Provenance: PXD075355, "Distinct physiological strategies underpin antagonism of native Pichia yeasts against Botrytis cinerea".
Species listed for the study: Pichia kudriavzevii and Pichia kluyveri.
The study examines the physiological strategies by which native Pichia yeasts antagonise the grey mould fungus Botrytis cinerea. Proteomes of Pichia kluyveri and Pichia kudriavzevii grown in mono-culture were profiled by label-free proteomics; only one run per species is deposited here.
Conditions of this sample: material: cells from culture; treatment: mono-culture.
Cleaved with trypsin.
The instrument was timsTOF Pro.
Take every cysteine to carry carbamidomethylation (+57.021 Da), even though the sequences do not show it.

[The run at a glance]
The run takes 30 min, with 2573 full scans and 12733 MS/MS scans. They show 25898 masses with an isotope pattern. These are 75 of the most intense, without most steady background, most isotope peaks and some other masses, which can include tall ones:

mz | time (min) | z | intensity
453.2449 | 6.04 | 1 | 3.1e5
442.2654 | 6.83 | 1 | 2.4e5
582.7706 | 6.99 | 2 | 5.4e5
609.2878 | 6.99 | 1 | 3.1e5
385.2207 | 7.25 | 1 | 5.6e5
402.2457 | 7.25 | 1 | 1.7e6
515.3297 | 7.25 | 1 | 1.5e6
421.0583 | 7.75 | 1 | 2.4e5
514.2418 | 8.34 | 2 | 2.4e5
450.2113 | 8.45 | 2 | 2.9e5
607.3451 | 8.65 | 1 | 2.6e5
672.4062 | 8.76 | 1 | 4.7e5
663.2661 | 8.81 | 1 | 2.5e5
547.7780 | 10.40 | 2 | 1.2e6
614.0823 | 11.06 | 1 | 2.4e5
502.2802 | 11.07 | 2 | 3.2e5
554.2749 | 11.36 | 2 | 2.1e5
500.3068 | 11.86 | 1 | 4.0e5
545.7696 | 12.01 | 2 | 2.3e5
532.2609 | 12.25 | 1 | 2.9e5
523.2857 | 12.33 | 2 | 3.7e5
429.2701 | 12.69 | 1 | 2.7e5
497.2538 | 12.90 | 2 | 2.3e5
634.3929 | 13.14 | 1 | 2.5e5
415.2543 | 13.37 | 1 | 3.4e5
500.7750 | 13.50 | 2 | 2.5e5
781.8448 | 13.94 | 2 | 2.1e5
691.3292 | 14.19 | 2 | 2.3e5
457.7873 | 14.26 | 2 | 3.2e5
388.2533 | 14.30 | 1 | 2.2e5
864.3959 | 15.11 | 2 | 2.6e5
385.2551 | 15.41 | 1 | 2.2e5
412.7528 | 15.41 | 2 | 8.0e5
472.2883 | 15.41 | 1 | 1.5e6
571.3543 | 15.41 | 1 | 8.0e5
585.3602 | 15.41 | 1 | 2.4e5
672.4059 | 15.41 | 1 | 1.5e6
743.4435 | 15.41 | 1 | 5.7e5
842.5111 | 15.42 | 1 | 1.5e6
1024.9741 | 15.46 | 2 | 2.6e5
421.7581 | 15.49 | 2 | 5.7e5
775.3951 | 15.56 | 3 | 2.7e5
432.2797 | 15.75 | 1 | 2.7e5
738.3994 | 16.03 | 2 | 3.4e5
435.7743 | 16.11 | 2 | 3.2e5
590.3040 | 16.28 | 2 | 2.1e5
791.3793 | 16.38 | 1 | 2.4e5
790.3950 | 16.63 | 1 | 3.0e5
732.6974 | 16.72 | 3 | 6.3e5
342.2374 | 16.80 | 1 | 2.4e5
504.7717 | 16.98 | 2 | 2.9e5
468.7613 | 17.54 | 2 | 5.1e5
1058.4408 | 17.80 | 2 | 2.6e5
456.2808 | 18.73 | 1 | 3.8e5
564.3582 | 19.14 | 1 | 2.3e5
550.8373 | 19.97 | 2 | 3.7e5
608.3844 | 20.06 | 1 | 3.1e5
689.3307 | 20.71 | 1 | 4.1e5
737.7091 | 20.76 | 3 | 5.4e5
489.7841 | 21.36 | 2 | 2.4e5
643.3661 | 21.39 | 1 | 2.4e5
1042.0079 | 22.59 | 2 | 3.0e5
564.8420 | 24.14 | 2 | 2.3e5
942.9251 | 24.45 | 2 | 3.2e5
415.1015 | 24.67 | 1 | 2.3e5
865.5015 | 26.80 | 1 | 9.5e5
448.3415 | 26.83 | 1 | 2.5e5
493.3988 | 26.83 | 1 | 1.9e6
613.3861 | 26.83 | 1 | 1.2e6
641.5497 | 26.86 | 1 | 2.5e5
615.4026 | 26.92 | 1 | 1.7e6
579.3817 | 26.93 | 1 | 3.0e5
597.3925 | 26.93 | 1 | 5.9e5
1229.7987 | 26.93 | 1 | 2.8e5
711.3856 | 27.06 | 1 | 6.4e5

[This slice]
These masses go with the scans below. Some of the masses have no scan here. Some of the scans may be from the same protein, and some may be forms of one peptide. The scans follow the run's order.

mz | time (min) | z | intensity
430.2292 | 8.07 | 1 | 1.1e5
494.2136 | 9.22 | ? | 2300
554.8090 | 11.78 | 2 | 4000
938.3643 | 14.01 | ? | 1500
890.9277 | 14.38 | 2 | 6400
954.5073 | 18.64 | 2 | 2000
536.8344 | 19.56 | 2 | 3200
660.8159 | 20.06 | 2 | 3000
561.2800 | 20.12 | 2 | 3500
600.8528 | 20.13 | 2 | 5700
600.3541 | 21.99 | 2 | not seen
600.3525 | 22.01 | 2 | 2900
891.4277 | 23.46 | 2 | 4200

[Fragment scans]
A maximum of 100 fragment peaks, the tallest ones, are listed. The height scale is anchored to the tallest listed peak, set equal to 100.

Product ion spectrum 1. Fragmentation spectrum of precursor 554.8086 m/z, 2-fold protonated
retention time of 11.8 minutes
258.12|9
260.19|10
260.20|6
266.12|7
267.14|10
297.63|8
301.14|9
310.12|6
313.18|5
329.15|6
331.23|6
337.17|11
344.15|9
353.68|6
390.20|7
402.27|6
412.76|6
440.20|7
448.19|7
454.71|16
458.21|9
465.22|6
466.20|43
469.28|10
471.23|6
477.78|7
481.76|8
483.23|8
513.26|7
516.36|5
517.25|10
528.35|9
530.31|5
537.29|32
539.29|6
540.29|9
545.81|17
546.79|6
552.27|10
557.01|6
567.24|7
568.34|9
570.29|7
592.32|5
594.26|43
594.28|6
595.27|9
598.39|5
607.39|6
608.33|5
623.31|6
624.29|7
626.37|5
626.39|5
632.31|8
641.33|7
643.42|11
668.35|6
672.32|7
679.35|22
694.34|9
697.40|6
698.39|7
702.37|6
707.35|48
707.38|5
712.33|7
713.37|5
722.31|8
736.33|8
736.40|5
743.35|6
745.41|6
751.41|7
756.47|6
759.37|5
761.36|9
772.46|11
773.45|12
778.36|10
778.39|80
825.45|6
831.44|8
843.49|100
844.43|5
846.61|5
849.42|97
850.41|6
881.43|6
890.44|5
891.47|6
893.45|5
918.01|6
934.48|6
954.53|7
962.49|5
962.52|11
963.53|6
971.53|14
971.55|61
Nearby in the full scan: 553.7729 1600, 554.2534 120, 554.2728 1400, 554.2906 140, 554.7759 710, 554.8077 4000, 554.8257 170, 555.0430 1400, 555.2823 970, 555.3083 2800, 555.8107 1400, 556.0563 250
Candidate peptides:
* HQAEQIAALK, probability 0.99
Protein: ATPase inhibitor, mitochondrial (C5L36_0D05700, A0A2U9R8U0)
Peak assignments: 843.49 [y8], 849.42 [b8], 778.39 [b7], 971.55 [y9], 707.35 [b6], 466.20 [b4], 594.26 [b5], 679.35 [a6], 545.81 [precursor-H2O²⁺], 643.42 [y6], 962.52 [b9], 772.46 [y7], 761.36 [b7-NH3], 297.63 [b5²⁺], 481.76 [b9²⁺], 448.19 [b4-H2O], 266.12 [b2], 954.53 [y9-NH3], 260.20 [y2], 331.23 [y3], 402.27 [y4], 626.39 [y6-NH3], 313.18 [int. QIA]

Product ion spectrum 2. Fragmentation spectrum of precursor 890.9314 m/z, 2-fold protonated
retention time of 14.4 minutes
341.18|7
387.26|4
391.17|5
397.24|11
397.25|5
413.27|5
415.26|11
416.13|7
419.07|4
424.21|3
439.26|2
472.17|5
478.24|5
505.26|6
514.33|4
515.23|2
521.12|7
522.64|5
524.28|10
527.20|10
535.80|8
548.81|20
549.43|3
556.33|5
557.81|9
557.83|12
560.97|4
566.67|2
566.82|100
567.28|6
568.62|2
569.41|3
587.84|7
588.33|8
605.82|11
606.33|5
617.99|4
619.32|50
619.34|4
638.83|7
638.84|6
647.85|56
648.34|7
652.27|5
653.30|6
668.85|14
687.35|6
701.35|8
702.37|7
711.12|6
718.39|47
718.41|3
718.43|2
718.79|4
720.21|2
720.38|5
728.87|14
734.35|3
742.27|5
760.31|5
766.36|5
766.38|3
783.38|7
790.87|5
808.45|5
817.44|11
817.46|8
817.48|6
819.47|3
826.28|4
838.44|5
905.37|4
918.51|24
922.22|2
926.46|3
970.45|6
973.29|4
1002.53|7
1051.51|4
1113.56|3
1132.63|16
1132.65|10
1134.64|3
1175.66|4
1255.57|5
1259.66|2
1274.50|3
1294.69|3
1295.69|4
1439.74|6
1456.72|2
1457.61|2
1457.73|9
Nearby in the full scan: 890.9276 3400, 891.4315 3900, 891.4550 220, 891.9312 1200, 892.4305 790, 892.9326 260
Candidate peptides: not identified

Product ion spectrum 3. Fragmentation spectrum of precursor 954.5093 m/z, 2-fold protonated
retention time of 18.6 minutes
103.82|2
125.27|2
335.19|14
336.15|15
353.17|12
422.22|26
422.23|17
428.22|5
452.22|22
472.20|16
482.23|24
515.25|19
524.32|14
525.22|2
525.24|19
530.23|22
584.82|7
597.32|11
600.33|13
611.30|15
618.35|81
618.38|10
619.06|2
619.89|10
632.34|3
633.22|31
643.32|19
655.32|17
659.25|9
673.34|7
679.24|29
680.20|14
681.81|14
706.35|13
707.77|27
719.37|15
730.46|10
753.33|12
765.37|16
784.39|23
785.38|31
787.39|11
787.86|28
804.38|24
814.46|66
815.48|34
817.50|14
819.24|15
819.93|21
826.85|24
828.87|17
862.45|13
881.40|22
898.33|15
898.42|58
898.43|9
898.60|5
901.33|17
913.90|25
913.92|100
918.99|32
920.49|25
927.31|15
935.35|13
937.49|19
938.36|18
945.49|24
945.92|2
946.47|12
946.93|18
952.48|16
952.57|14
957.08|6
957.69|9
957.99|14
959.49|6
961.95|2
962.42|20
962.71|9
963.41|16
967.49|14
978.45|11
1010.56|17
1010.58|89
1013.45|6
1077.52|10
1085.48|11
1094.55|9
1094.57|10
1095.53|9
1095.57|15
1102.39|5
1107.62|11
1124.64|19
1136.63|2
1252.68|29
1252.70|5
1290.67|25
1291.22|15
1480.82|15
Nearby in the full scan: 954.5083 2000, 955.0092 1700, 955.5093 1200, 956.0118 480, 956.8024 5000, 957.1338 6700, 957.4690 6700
Candidate peptides:
* APTASDLQNPVPVPVSSTK, probability 0.99
Protein: a variant or close relative of Sphingolipid long chain base-responsive protein PIL1 (C5L36_0A05730, A0A2U9QYC9)
Peak assignments: 1010.58 [y10], 618.35 [y6], 814.46 [y8], 918.99 [y18²⁺], 1252.68 [y12], 1290.67 [b13], 945.49 [precursor-H2O²⁺], 784.39 [b8], 881.40 [b9-NH3], 819.93 [y16²⁺], 1124.64 [y11], 422.23 [y4], 1480.82 [y14], 335.19 [y3], 600.33 [y6-H2O], 978.45 [b10-NH3], 1107.62 [y11-NH3], 1077.52 [b11-NH3], 1094.55 [b11], 898.43 [b9], 428.22 [b5], 525.22 [b6-H2O]

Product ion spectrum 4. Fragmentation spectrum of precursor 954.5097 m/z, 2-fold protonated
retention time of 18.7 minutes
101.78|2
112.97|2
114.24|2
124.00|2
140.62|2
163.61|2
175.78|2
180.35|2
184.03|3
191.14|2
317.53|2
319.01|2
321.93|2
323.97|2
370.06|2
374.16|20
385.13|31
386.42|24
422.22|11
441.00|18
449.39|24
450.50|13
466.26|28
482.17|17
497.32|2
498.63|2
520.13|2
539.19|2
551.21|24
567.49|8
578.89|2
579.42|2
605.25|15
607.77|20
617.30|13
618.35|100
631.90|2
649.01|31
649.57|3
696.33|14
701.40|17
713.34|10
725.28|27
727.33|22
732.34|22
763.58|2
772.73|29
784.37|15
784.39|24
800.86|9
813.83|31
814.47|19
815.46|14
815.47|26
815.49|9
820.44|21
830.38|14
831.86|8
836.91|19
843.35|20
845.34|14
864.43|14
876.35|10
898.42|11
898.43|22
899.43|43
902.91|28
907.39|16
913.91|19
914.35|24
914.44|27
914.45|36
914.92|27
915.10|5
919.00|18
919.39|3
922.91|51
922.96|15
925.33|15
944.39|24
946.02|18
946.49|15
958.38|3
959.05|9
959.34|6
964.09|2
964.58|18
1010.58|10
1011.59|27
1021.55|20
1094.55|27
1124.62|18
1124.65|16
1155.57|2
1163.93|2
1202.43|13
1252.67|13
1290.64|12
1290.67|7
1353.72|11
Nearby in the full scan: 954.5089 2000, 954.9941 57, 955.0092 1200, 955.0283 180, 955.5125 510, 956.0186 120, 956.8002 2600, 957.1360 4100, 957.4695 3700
The same precursor as scan 3 and at about the same time. Recurring here: scan 3's b13, y4, y6, y8, y10, y11, y12 and y18²⁺.
Candidate peptides:
* APTASDLQNPVPVPVSSTK, probability 0.90
Protein: a variant or close relative of Sphingolipid long chain base-responsive protein PIL1 (C5L36_0A05730, A0A2U9QYC9)
Peak assignments: 618.35 [y6], 1094.55 [b11], 784.39 [b8], 898.43 [b9], 814.47 [y8], 919.00 [y18²⁺], 1124.62 [y11], 1252.67 [y12], 422.22 [y4], 1010.58 [y10], 1290.67 [b13]

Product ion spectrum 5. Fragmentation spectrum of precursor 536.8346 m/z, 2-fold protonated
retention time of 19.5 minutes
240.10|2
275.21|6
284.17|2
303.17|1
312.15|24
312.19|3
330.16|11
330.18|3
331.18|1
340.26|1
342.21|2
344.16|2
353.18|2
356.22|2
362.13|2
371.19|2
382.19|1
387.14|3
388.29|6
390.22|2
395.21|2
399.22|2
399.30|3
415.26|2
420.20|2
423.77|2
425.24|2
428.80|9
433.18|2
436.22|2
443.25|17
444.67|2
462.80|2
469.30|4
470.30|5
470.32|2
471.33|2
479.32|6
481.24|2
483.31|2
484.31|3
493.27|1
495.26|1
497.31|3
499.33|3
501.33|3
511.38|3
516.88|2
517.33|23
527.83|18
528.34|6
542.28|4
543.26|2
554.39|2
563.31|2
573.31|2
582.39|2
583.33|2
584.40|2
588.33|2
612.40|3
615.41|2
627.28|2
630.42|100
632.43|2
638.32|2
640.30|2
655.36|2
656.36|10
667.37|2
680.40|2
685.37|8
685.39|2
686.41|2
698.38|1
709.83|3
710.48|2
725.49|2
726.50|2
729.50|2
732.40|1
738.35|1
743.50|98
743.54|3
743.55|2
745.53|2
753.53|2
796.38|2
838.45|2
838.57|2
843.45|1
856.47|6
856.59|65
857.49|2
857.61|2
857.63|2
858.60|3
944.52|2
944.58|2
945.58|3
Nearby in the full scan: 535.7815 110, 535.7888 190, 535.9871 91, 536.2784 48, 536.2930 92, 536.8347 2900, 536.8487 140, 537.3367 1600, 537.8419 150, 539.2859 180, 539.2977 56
Candidate peptides: no confident match

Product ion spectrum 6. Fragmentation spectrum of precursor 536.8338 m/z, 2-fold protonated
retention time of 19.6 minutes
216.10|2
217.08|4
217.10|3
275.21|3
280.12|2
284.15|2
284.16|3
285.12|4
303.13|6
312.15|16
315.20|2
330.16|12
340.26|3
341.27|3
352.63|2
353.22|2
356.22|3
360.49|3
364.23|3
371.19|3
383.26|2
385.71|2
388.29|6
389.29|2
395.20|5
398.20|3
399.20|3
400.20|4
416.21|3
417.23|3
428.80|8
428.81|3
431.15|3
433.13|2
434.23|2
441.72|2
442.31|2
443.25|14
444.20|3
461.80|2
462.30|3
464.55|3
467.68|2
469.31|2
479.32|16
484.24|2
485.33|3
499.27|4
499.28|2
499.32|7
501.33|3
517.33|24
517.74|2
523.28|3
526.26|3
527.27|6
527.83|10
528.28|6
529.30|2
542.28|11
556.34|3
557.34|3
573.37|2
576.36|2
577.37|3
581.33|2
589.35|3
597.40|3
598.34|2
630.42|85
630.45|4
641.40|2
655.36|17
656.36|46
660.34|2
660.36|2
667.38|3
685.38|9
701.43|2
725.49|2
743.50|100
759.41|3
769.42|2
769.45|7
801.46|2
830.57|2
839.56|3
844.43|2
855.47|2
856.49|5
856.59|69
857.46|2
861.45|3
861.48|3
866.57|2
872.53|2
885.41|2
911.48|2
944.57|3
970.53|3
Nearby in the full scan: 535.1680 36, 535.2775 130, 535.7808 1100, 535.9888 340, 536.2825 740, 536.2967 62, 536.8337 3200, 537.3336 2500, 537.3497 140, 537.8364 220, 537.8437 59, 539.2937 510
Candidate peptides:
* TDLEILKLK, probability 0.60
Peak assignments: 743.50 [y6], 856.59 [y7], 312.15 [b3-H2O], 330.16 [b3], 527.83 [precursor-H2O²⁺], 685.38 [b6], 428.80 [y7²⁺], 388.29 [y3], 217.08 [b2], 356.22 [int. LEI], 667.38 [b6-H2O], 839.56 [y7-NH3], 469.31 [int. LEIL], 725.49 [y6-H2O]

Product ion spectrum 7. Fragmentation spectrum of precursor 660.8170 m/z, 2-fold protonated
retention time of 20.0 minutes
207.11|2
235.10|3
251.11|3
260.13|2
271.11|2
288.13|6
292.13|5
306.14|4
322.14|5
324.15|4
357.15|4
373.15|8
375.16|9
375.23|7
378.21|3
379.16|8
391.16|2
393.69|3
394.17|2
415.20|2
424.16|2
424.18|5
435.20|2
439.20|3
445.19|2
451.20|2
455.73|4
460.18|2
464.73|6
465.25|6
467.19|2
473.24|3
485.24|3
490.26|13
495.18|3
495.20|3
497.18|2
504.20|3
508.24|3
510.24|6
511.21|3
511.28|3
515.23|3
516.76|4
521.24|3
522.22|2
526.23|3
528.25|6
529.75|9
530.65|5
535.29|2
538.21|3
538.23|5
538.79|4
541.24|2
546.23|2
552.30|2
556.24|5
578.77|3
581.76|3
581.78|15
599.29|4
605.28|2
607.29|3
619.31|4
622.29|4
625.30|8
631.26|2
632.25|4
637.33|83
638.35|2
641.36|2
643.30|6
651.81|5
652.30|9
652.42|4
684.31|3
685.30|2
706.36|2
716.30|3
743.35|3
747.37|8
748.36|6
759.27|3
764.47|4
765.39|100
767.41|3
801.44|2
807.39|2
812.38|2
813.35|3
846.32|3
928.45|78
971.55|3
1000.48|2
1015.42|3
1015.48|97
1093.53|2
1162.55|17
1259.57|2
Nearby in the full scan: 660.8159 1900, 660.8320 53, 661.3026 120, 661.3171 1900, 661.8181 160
Candidate peptides:
* ASFSYQFDSIR, probability 0.99
Protein: Sphingolipid long chain base-responsive protein PIL1 (C5L36_0A05730, A0A2U9QYC9)
Peak assignments: 765.39 [y6], 1015.48 [y8], 637.33 [y5], 928.45 [y7], 1162.55 [y9], 581.78 [y9²⁺], 490.26 [y4], 652.30 [precursor-NH3²⁺], 375.16 [b4-H2O], 625.30 [y10²⁺], 747.37 [y6-H2O], 379.16 [int. SYQ], 375.23 [y3], 748.36 [y6-NH3], 288.13 [b3-H2O], 528.25 [a5], 464.73 [y7²⁺], 292.13 [int. YQ], 538.23 [b5-H2O], 322.14 [int. SFS], 556.24 [b5], 651.81 [precursor-H2O²⁺], 619.31 [y5-H2O], 455.73 [y7-H2O²⁺], 306.14 [b3], 526.23 [int. FSYQ], 1015.42 [b9-H2O], 813.35 [b7-H2O], 473.24 [y4-NH3], 439.20 [int. YQF], 508.24 [y8²⁺]

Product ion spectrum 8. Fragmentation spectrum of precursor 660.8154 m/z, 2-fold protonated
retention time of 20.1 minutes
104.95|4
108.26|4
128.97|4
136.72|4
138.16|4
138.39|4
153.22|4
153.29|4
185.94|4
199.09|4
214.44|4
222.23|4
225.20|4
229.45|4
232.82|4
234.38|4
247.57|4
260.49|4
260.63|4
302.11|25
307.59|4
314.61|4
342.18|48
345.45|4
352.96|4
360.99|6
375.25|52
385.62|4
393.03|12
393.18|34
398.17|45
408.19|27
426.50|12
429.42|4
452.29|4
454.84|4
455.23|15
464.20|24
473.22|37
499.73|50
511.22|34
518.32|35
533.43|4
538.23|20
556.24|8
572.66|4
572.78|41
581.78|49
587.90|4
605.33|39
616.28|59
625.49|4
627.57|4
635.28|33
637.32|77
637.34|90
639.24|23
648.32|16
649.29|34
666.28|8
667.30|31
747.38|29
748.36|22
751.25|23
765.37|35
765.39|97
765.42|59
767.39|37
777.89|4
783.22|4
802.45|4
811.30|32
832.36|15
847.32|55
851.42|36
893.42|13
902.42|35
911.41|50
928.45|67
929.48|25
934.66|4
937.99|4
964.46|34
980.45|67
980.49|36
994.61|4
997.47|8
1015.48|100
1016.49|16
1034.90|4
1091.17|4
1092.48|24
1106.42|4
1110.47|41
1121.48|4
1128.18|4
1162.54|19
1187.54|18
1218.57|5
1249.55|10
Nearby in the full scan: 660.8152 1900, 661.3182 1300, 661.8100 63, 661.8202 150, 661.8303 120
Same precursor as scan 7 and at about the same time. The peaks in common include scan 7's b5, y5, y6, y7, y8, y9 and y9²⁺.
Candidate peptides:
* ASFSYQFDSIR, probability 0.98
Protein: Sphingolipid long chain base-responsive protein PIL1 (C5L36_0A05730, A0A2U9QYC9)
Peak assignments: 1015.48 [y8], 765.39 [y6], 637.34 [y5], 928.45 [y7], 616.28 [y10-H2O²⁺], 499.73 [y8-NH3²⁺], 911.41 [y7-NH3], 581.78 [y9²⁺], 398.17 [int. FSY], 572.78 [y9-H2O²⁺], 393.18 [b4], 747.38 [y6-H2O], 748.36 [y6-NH3], 538.23 [b5-H2O], 1162.54 [y9], 556.24 [b5], 666.28 [b6-H2O], 997.47 [y8-H2O]

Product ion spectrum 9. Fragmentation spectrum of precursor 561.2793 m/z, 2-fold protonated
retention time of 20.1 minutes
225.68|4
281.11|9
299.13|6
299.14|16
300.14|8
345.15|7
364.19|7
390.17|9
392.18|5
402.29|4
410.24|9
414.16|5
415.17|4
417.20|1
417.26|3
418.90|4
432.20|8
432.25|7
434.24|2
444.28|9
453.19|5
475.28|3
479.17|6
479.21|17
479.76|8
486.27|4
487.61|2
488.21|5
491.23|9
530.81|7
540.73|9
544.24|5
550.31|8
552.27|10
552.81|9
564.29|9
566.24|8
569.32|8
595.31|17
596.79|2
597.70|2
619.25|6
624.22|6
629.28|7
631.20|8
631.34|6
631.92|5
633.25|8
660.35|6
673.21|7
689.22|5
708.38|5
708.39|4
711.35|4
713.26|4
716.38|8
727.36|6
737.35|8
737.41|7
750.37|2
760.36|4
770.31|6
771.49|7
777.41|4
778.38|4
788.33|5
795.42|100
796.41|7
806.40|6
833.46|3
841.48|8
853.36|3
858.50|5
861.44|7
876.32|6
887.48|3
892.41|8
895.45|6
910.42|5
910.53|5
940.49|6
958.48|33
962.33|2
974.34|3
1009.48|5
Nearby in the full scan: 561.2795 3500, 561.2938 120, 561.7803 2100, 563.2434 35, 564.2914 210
Candidate peptides:
* YYSIYDLGK, probability 0.99
Protein: Aspartate protease (DAPK24_055610, A0AAV5RBY3)
Peak assignments: 795.42 [y7], 958.48 [y8], 479.21 [int. SIYD], 595.31 [y5], 299.14 [a2], 552.27 [precursor-H2O²⁺], 479.76 [y8²⁺], 364.19 [int. YSI], 432.25 [y4], 940.49 [y8-H2O], 414.16 [b3], 392.18 [int. IYD], 777.41 [y7-H2O], 708.39 [y6]

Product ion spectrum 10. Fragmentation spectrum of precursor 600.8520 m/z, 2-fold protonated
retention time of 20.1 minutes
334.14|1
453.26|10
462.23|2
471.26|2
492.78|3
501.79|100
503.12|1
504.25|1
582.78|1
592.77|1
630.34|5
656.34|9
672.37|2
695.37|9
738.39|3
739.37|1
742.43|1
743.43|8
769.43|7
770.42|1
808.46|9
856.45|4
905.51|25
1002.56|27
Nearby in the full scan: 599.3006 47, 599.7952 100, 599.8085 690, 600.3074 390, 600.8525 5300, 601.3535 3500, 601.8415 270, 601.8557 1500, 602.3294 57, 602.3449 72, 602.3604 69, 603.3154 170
Candidate peptides:
* VVPPIYNAISK, probability 0.90
Protein: Aspartate protease (DAPK24_055610, A0AAV5RBY3)
Peak assignments: 501.79 [y9²⁺], 1002.56 [y9], 905.51 [y8], 453.26 [y8²⁺], 656.34 [int. PPIYNA], 808.46 [y7], 695.37 [y6], 492.78 [y9-H2O²⁺], 471.26 [int. PPIY], 462.23 [int. IYNA], 672.37 [int. PIYNAI]

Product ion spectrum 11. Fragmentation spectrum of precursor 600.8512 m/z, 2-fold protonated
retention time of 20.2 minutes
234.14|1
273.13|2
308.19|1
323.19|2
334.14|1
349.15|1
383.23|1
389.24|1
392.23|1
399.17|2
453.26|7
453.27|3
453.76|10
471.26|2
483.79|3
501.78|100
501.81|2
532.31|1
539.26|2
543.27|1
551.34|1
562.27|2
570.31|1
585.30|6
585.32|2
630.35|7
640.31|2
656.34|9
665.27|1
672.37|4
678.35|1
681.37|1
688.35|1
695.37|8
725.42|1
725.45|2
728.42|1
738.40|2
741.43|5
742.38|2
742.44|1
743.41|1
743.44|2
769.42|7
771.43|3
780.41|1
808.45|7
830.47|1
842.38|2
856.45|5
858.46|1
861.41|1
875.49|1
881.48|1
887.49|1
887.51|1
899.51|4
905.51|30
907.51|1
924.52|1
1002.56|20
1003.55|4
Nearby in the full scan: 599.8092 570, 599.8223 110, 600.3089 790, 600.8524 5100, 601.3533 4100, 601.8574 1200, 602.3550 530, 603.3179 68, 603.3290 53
Same precursor as scan 10 and at about the same time. Shared peaks include that scan's y6, y7, y8, y8²⁺, y9 and y9²⁺.
Candidate peptides:
* VVPPIYNAISK, probability 0.99
Protein: Aspartate protease (DAPK24_055610, A0AAV5RBY3)
Peak assignments: 501.78 [y9²⁺], 905.51 [y8], 1002.56 [y9], 656.34 [int. PPIYNA], 695.37 [y6], 453.26 [y8²⁺], 808.45 [y7], 672.37 [int. PIYNAI], 471.26 [int. PPIY], 678.35 [y6-NH3], 234.14 [y2], 308.19 [int. PPI], 349.15 [int. YNA], 532.31 [y5], 887.49 [y8-H2O]

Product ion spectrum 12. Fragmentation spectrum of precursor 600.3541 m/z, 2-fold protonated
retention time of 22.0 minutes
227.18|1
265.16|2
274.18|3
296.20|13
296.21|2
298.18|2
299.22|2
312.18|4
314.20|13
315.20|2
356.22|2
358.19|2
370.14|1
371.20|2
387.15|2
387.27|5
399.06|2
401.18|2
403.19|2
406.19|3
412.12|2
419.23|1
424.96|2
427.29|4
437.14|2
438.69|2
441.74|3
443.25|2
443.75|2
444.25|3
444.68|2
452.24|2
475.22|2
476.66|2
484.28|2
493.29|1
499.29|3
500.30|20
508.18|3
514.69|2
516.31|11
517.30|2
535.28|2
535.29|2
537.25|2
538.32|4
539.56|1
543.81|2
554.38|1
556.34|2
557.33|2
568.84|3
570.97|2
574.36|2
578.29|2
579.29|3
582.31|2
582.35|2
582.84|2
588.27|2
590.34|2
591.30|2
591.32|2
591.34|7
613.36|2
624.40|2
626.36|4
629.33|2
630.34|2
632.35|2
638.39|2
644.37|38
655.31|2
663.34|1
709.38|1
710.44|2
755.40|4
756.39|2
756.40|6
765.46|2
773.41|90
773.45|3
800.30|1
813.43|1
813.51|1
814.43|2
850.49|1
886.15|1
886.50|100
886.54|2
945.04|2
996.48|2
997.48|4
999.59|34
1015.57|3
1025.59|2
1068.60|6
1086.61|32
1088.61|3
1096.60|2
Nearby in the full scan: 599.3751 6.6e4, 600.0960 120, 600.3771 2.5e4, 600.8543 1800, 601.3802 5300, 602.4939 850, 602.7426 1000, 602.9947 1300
Candidate peptides:
* ISILEQELVR, probability 0.99
Protein: Sphingolipid long chain base-responsive protein PIL1 (C5L36_0A05730, A0A2U9QYC9)
Peak assignments: 886.50 [y7], 773.41 [y6], 644.37 [y5], 999.59 [y8], 1086.61 [y9], 500.30 [y8²⁺], 296.20 [b3-H2O], 314.20 [b3], 516.31 [y4], 591.34 [precursor-H2O²⁺], 1068.60 [y9-H2O], 387.27 [y3], 538.32 [b5-H2O], 427.29 [b4], 755.40 [y6-H2O], 626.36 [y5-H2O], 499.29 [y4-NH3], 274.18 [y2], 543.81 [y9²⁺], 443.75 [y7²⁺], 484.28 [int. ILEQ], 756.39 [y6-NH3], 535.29 [y9-NH3²⁺], 387.15 [int. EQE], 1025.59 [b9], 356.22 [int. ILE], 556.34 [b5], 443.25 [int. SILE], 813.43 [b7]

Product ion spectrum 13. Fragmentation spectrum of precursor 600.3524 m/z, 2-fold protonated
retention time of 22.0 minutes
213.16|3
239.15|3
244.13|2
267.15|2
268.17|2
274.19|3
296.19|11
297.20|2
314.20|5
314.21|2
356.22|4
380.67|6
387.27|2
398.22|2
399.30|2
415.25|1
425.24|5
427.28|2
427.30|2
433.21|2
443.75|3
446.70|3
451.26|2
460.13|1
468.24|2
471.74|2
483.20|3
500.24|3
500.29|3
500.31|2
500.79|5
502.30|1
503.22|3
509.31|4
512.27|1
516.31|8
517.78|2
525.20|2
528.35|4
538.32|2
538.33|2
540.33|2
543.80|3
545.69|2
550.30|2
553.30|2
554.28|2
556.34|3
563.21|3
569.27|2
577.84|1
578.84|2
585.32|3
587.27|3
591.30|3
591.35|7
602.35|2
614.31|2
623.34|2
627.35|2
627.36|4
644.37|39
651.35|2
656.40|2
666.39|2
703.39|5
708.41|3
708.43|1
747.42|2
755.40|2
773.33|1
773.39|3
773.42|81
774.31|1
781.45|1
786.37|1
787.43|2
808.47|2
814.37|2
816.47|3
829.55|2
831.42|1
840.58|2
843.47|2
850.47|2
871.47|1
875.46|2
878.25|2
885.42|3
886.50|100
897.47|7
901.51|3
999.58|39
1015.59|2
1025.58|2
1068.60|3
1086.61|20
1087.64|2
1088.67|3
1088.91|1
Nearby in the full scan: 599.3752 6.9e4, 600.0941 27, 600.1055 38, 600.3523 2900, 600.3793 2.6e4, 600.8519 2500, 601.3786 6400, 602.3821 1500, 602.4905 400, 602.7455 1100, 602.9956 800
The same precursor as scan 12 and at about the same time. The peaks in common include that scan's y5, y6, y7, y7²⁺, y8, y8²⁺, y9 and y9²⁺.
Candidate peptides:
* ISILEQELVR, probability 0.99
Protein: Sphingolipid long chain base-responsive protein PIL1 (C5L36_0A05730, A0A2U9QYC9)
Peak assignments: 886.50 [y7], 773.42 [y6], 644.37 [y5], 999.58 [y8], 1086.61 [y9], 296.19 [b3-H2O], 516.31 [y4], 591.35 [precursor-H2O²⁺], 314.20 [b3], 500.29 [y8²⁺], 556.34 [b5], 1068.60 [y9-H2O], 443.75 [y7²⁺], 543.80 [y9²⁺], 213.16 [int. LV], 274.19 [y2], 538.33 [b5-H2O], 627.35 [y5-NH3], 755.40 [y6-H2O], 387.27 [y3], 1025.58 [b9], 399.30 [a4], 427.30 [b4], 666.39 [b6-H2O]

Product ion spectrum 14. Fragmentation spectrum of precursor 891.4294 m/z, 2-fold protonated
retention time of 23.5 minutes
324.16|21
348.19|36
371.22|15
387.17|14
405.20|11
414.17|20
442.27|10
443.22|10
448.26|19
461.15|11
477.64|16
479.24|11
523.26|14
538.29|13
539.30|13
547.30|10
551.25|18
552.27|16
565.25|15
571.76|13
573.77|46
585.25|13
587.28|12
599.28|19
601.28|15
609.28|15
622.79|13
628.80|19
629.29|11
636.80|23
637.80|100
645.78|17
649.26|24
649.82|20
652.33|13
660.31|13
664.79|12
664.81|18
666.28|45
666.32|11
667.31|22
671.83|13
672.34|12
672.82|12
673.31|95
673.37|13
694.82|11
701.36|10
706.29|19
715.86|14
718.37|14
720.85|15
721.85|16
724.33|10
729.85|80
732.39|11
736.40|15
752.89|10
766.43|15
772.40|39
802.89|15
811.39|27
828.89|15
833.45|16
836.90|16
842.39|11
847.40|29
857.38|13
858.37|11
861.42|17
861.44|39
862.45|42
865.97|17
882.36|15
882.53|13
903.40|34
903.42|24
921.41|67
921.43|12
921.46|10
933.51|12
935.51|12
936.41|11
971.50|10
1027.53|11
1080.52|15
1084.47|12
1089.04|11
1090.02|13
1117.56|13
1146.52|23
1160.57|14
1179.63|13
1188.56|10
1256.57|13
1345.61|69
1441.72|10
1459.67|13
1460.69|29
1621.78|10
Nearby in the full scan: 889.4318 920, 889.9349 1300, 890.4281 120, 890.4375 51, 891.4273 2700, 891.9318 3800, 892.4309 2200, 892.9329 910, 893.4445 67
Candidate peptides:
* QFQFDGPTPQAGAIYAA, probability 0.90
Protein: Cell wall protein PIR5 (BOH78_2721, A0A099P456)
Peak assignments: 1345.61 [b13], 921.41 [b8], 666.28 [b5], 862.45 [y9 iso1], 861.44 [y9], 348.19 [int. AIY], 903.40 [b8-H2O], 649.26 [b5-NH3], 1146.52 [b10], 324.16 [y3], 706.29 [b6-NH3], 551.25 [b4], 387.17 [b3-NH3], 523.26 [a4], 538.29 [int. PQAGAI], 1256.57 [b12-H2O], 1621.78 [b15]

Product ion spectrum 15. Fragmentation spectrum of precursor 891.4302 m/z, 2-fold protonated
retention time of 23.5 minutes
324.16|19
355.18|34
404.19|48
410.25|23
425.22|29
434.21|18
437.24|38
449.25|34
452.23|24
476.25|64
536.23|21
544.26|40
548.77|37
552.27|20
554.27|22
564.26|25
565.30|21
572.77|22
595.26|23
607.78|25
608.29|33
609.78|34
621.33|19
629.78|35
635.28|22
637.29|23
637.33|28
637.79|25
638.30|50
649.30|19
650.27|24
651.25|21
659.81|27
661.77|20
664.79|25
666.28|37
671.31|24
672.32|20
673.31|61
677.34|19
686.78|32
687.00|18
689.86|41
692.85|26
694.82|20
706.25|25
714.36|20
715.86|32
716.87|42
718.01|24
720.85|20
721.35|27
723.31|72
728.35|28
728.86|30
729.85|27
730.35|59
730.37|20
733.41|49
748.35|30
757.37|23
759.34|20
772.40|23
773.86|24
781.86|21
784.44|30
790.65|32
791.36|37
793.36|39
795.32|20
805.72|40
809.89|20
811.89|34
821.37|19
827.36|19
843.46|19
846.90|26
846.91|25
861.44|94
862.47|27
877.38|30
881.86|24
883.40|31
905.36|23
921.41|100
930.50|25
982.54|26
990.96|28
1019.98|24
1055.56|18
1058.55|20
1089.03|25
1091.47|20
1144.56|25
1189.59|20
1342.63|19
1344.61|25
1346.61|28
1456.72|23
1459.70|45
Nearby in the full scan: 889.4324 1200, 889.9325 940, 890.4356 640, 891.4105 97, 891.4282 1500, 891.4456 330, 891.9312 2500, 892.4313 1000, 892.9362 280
The same precursor as scan 14 and at about the same time. Recurring here: that scan's b5, b8 and y9.
Candidate peptides:
* QFQFDGPTPQAGAIYAA, probability 0.75
Protein: Cell wall protein PIR5 (BOH78_2721, A0A099P456), if the peptide is right
Peak assignments: 921.41 [b8], 861.44 [y9], 723.31 [b6], 404.19 [b3], 437.24 [y4], 666.28 [b5], 565.30 [y6]

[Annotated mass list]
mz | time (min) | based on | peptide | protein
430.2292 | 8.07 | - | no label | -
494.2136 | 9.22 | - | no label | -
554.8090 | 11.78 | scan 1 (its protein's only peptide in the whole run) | HQAEQIAALK | ATPase inhibitor, mitochondrial (A0A2U9R8U0) (rests on one peptide)
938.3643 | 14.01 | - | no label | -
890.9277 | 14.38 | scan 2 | no label | -
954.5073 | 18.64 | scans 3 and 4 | APTASDLQNPVPVPVSSTK | a variant or close relative of Sphingolipid long chain base-responsive protein PIL1 (A0A2U9QYC9)
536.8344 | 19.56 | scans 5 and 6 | TDLEILKLK (uncertain) | -
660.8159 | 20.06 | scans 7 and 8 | ASFSYQFDSIR | Sphingolipid long chain base-responsive protein PIL1 (A0A2U9QYC9)
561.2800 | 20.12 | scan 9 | YYSIYDLGK | Aspartate protease (A0AAV5RBY3)
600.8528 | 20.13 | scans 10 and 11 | VVPPIYNAISK | Aspartate protease (A0AAV5RBY3)
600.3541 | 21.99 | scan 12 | ISILEQELVR | Sphingolipid long chain base-responsive protein PIL1 (A0A2U9QYC9)
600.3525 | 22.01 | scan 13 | ISILEQELVR | Sphingolipid long chain base-responsive protein PIL1 (A0A2U9QYC9)
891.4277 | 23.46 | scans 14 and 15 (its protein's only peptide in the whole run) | QFQFDGPTPQAGAIYAA | Cell wall protein PIR5 (A0A099P456) (rests on one peptide)

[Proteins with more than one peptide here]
- Scans 3, 4, 7, 8, 12 and 13: 3 peptides of Sphingolipid long chain base-responsive protein PIL1 (C5L36_0A05730, A0A2U9QYC9) or of its close relatives.
- Scans 9, 10 and 11: 2 peptides of Aspartate protease (DAPK24_055610, A0AAV5RBY3). These scans cover residues 216-226 and 394-402 of its 411 residues.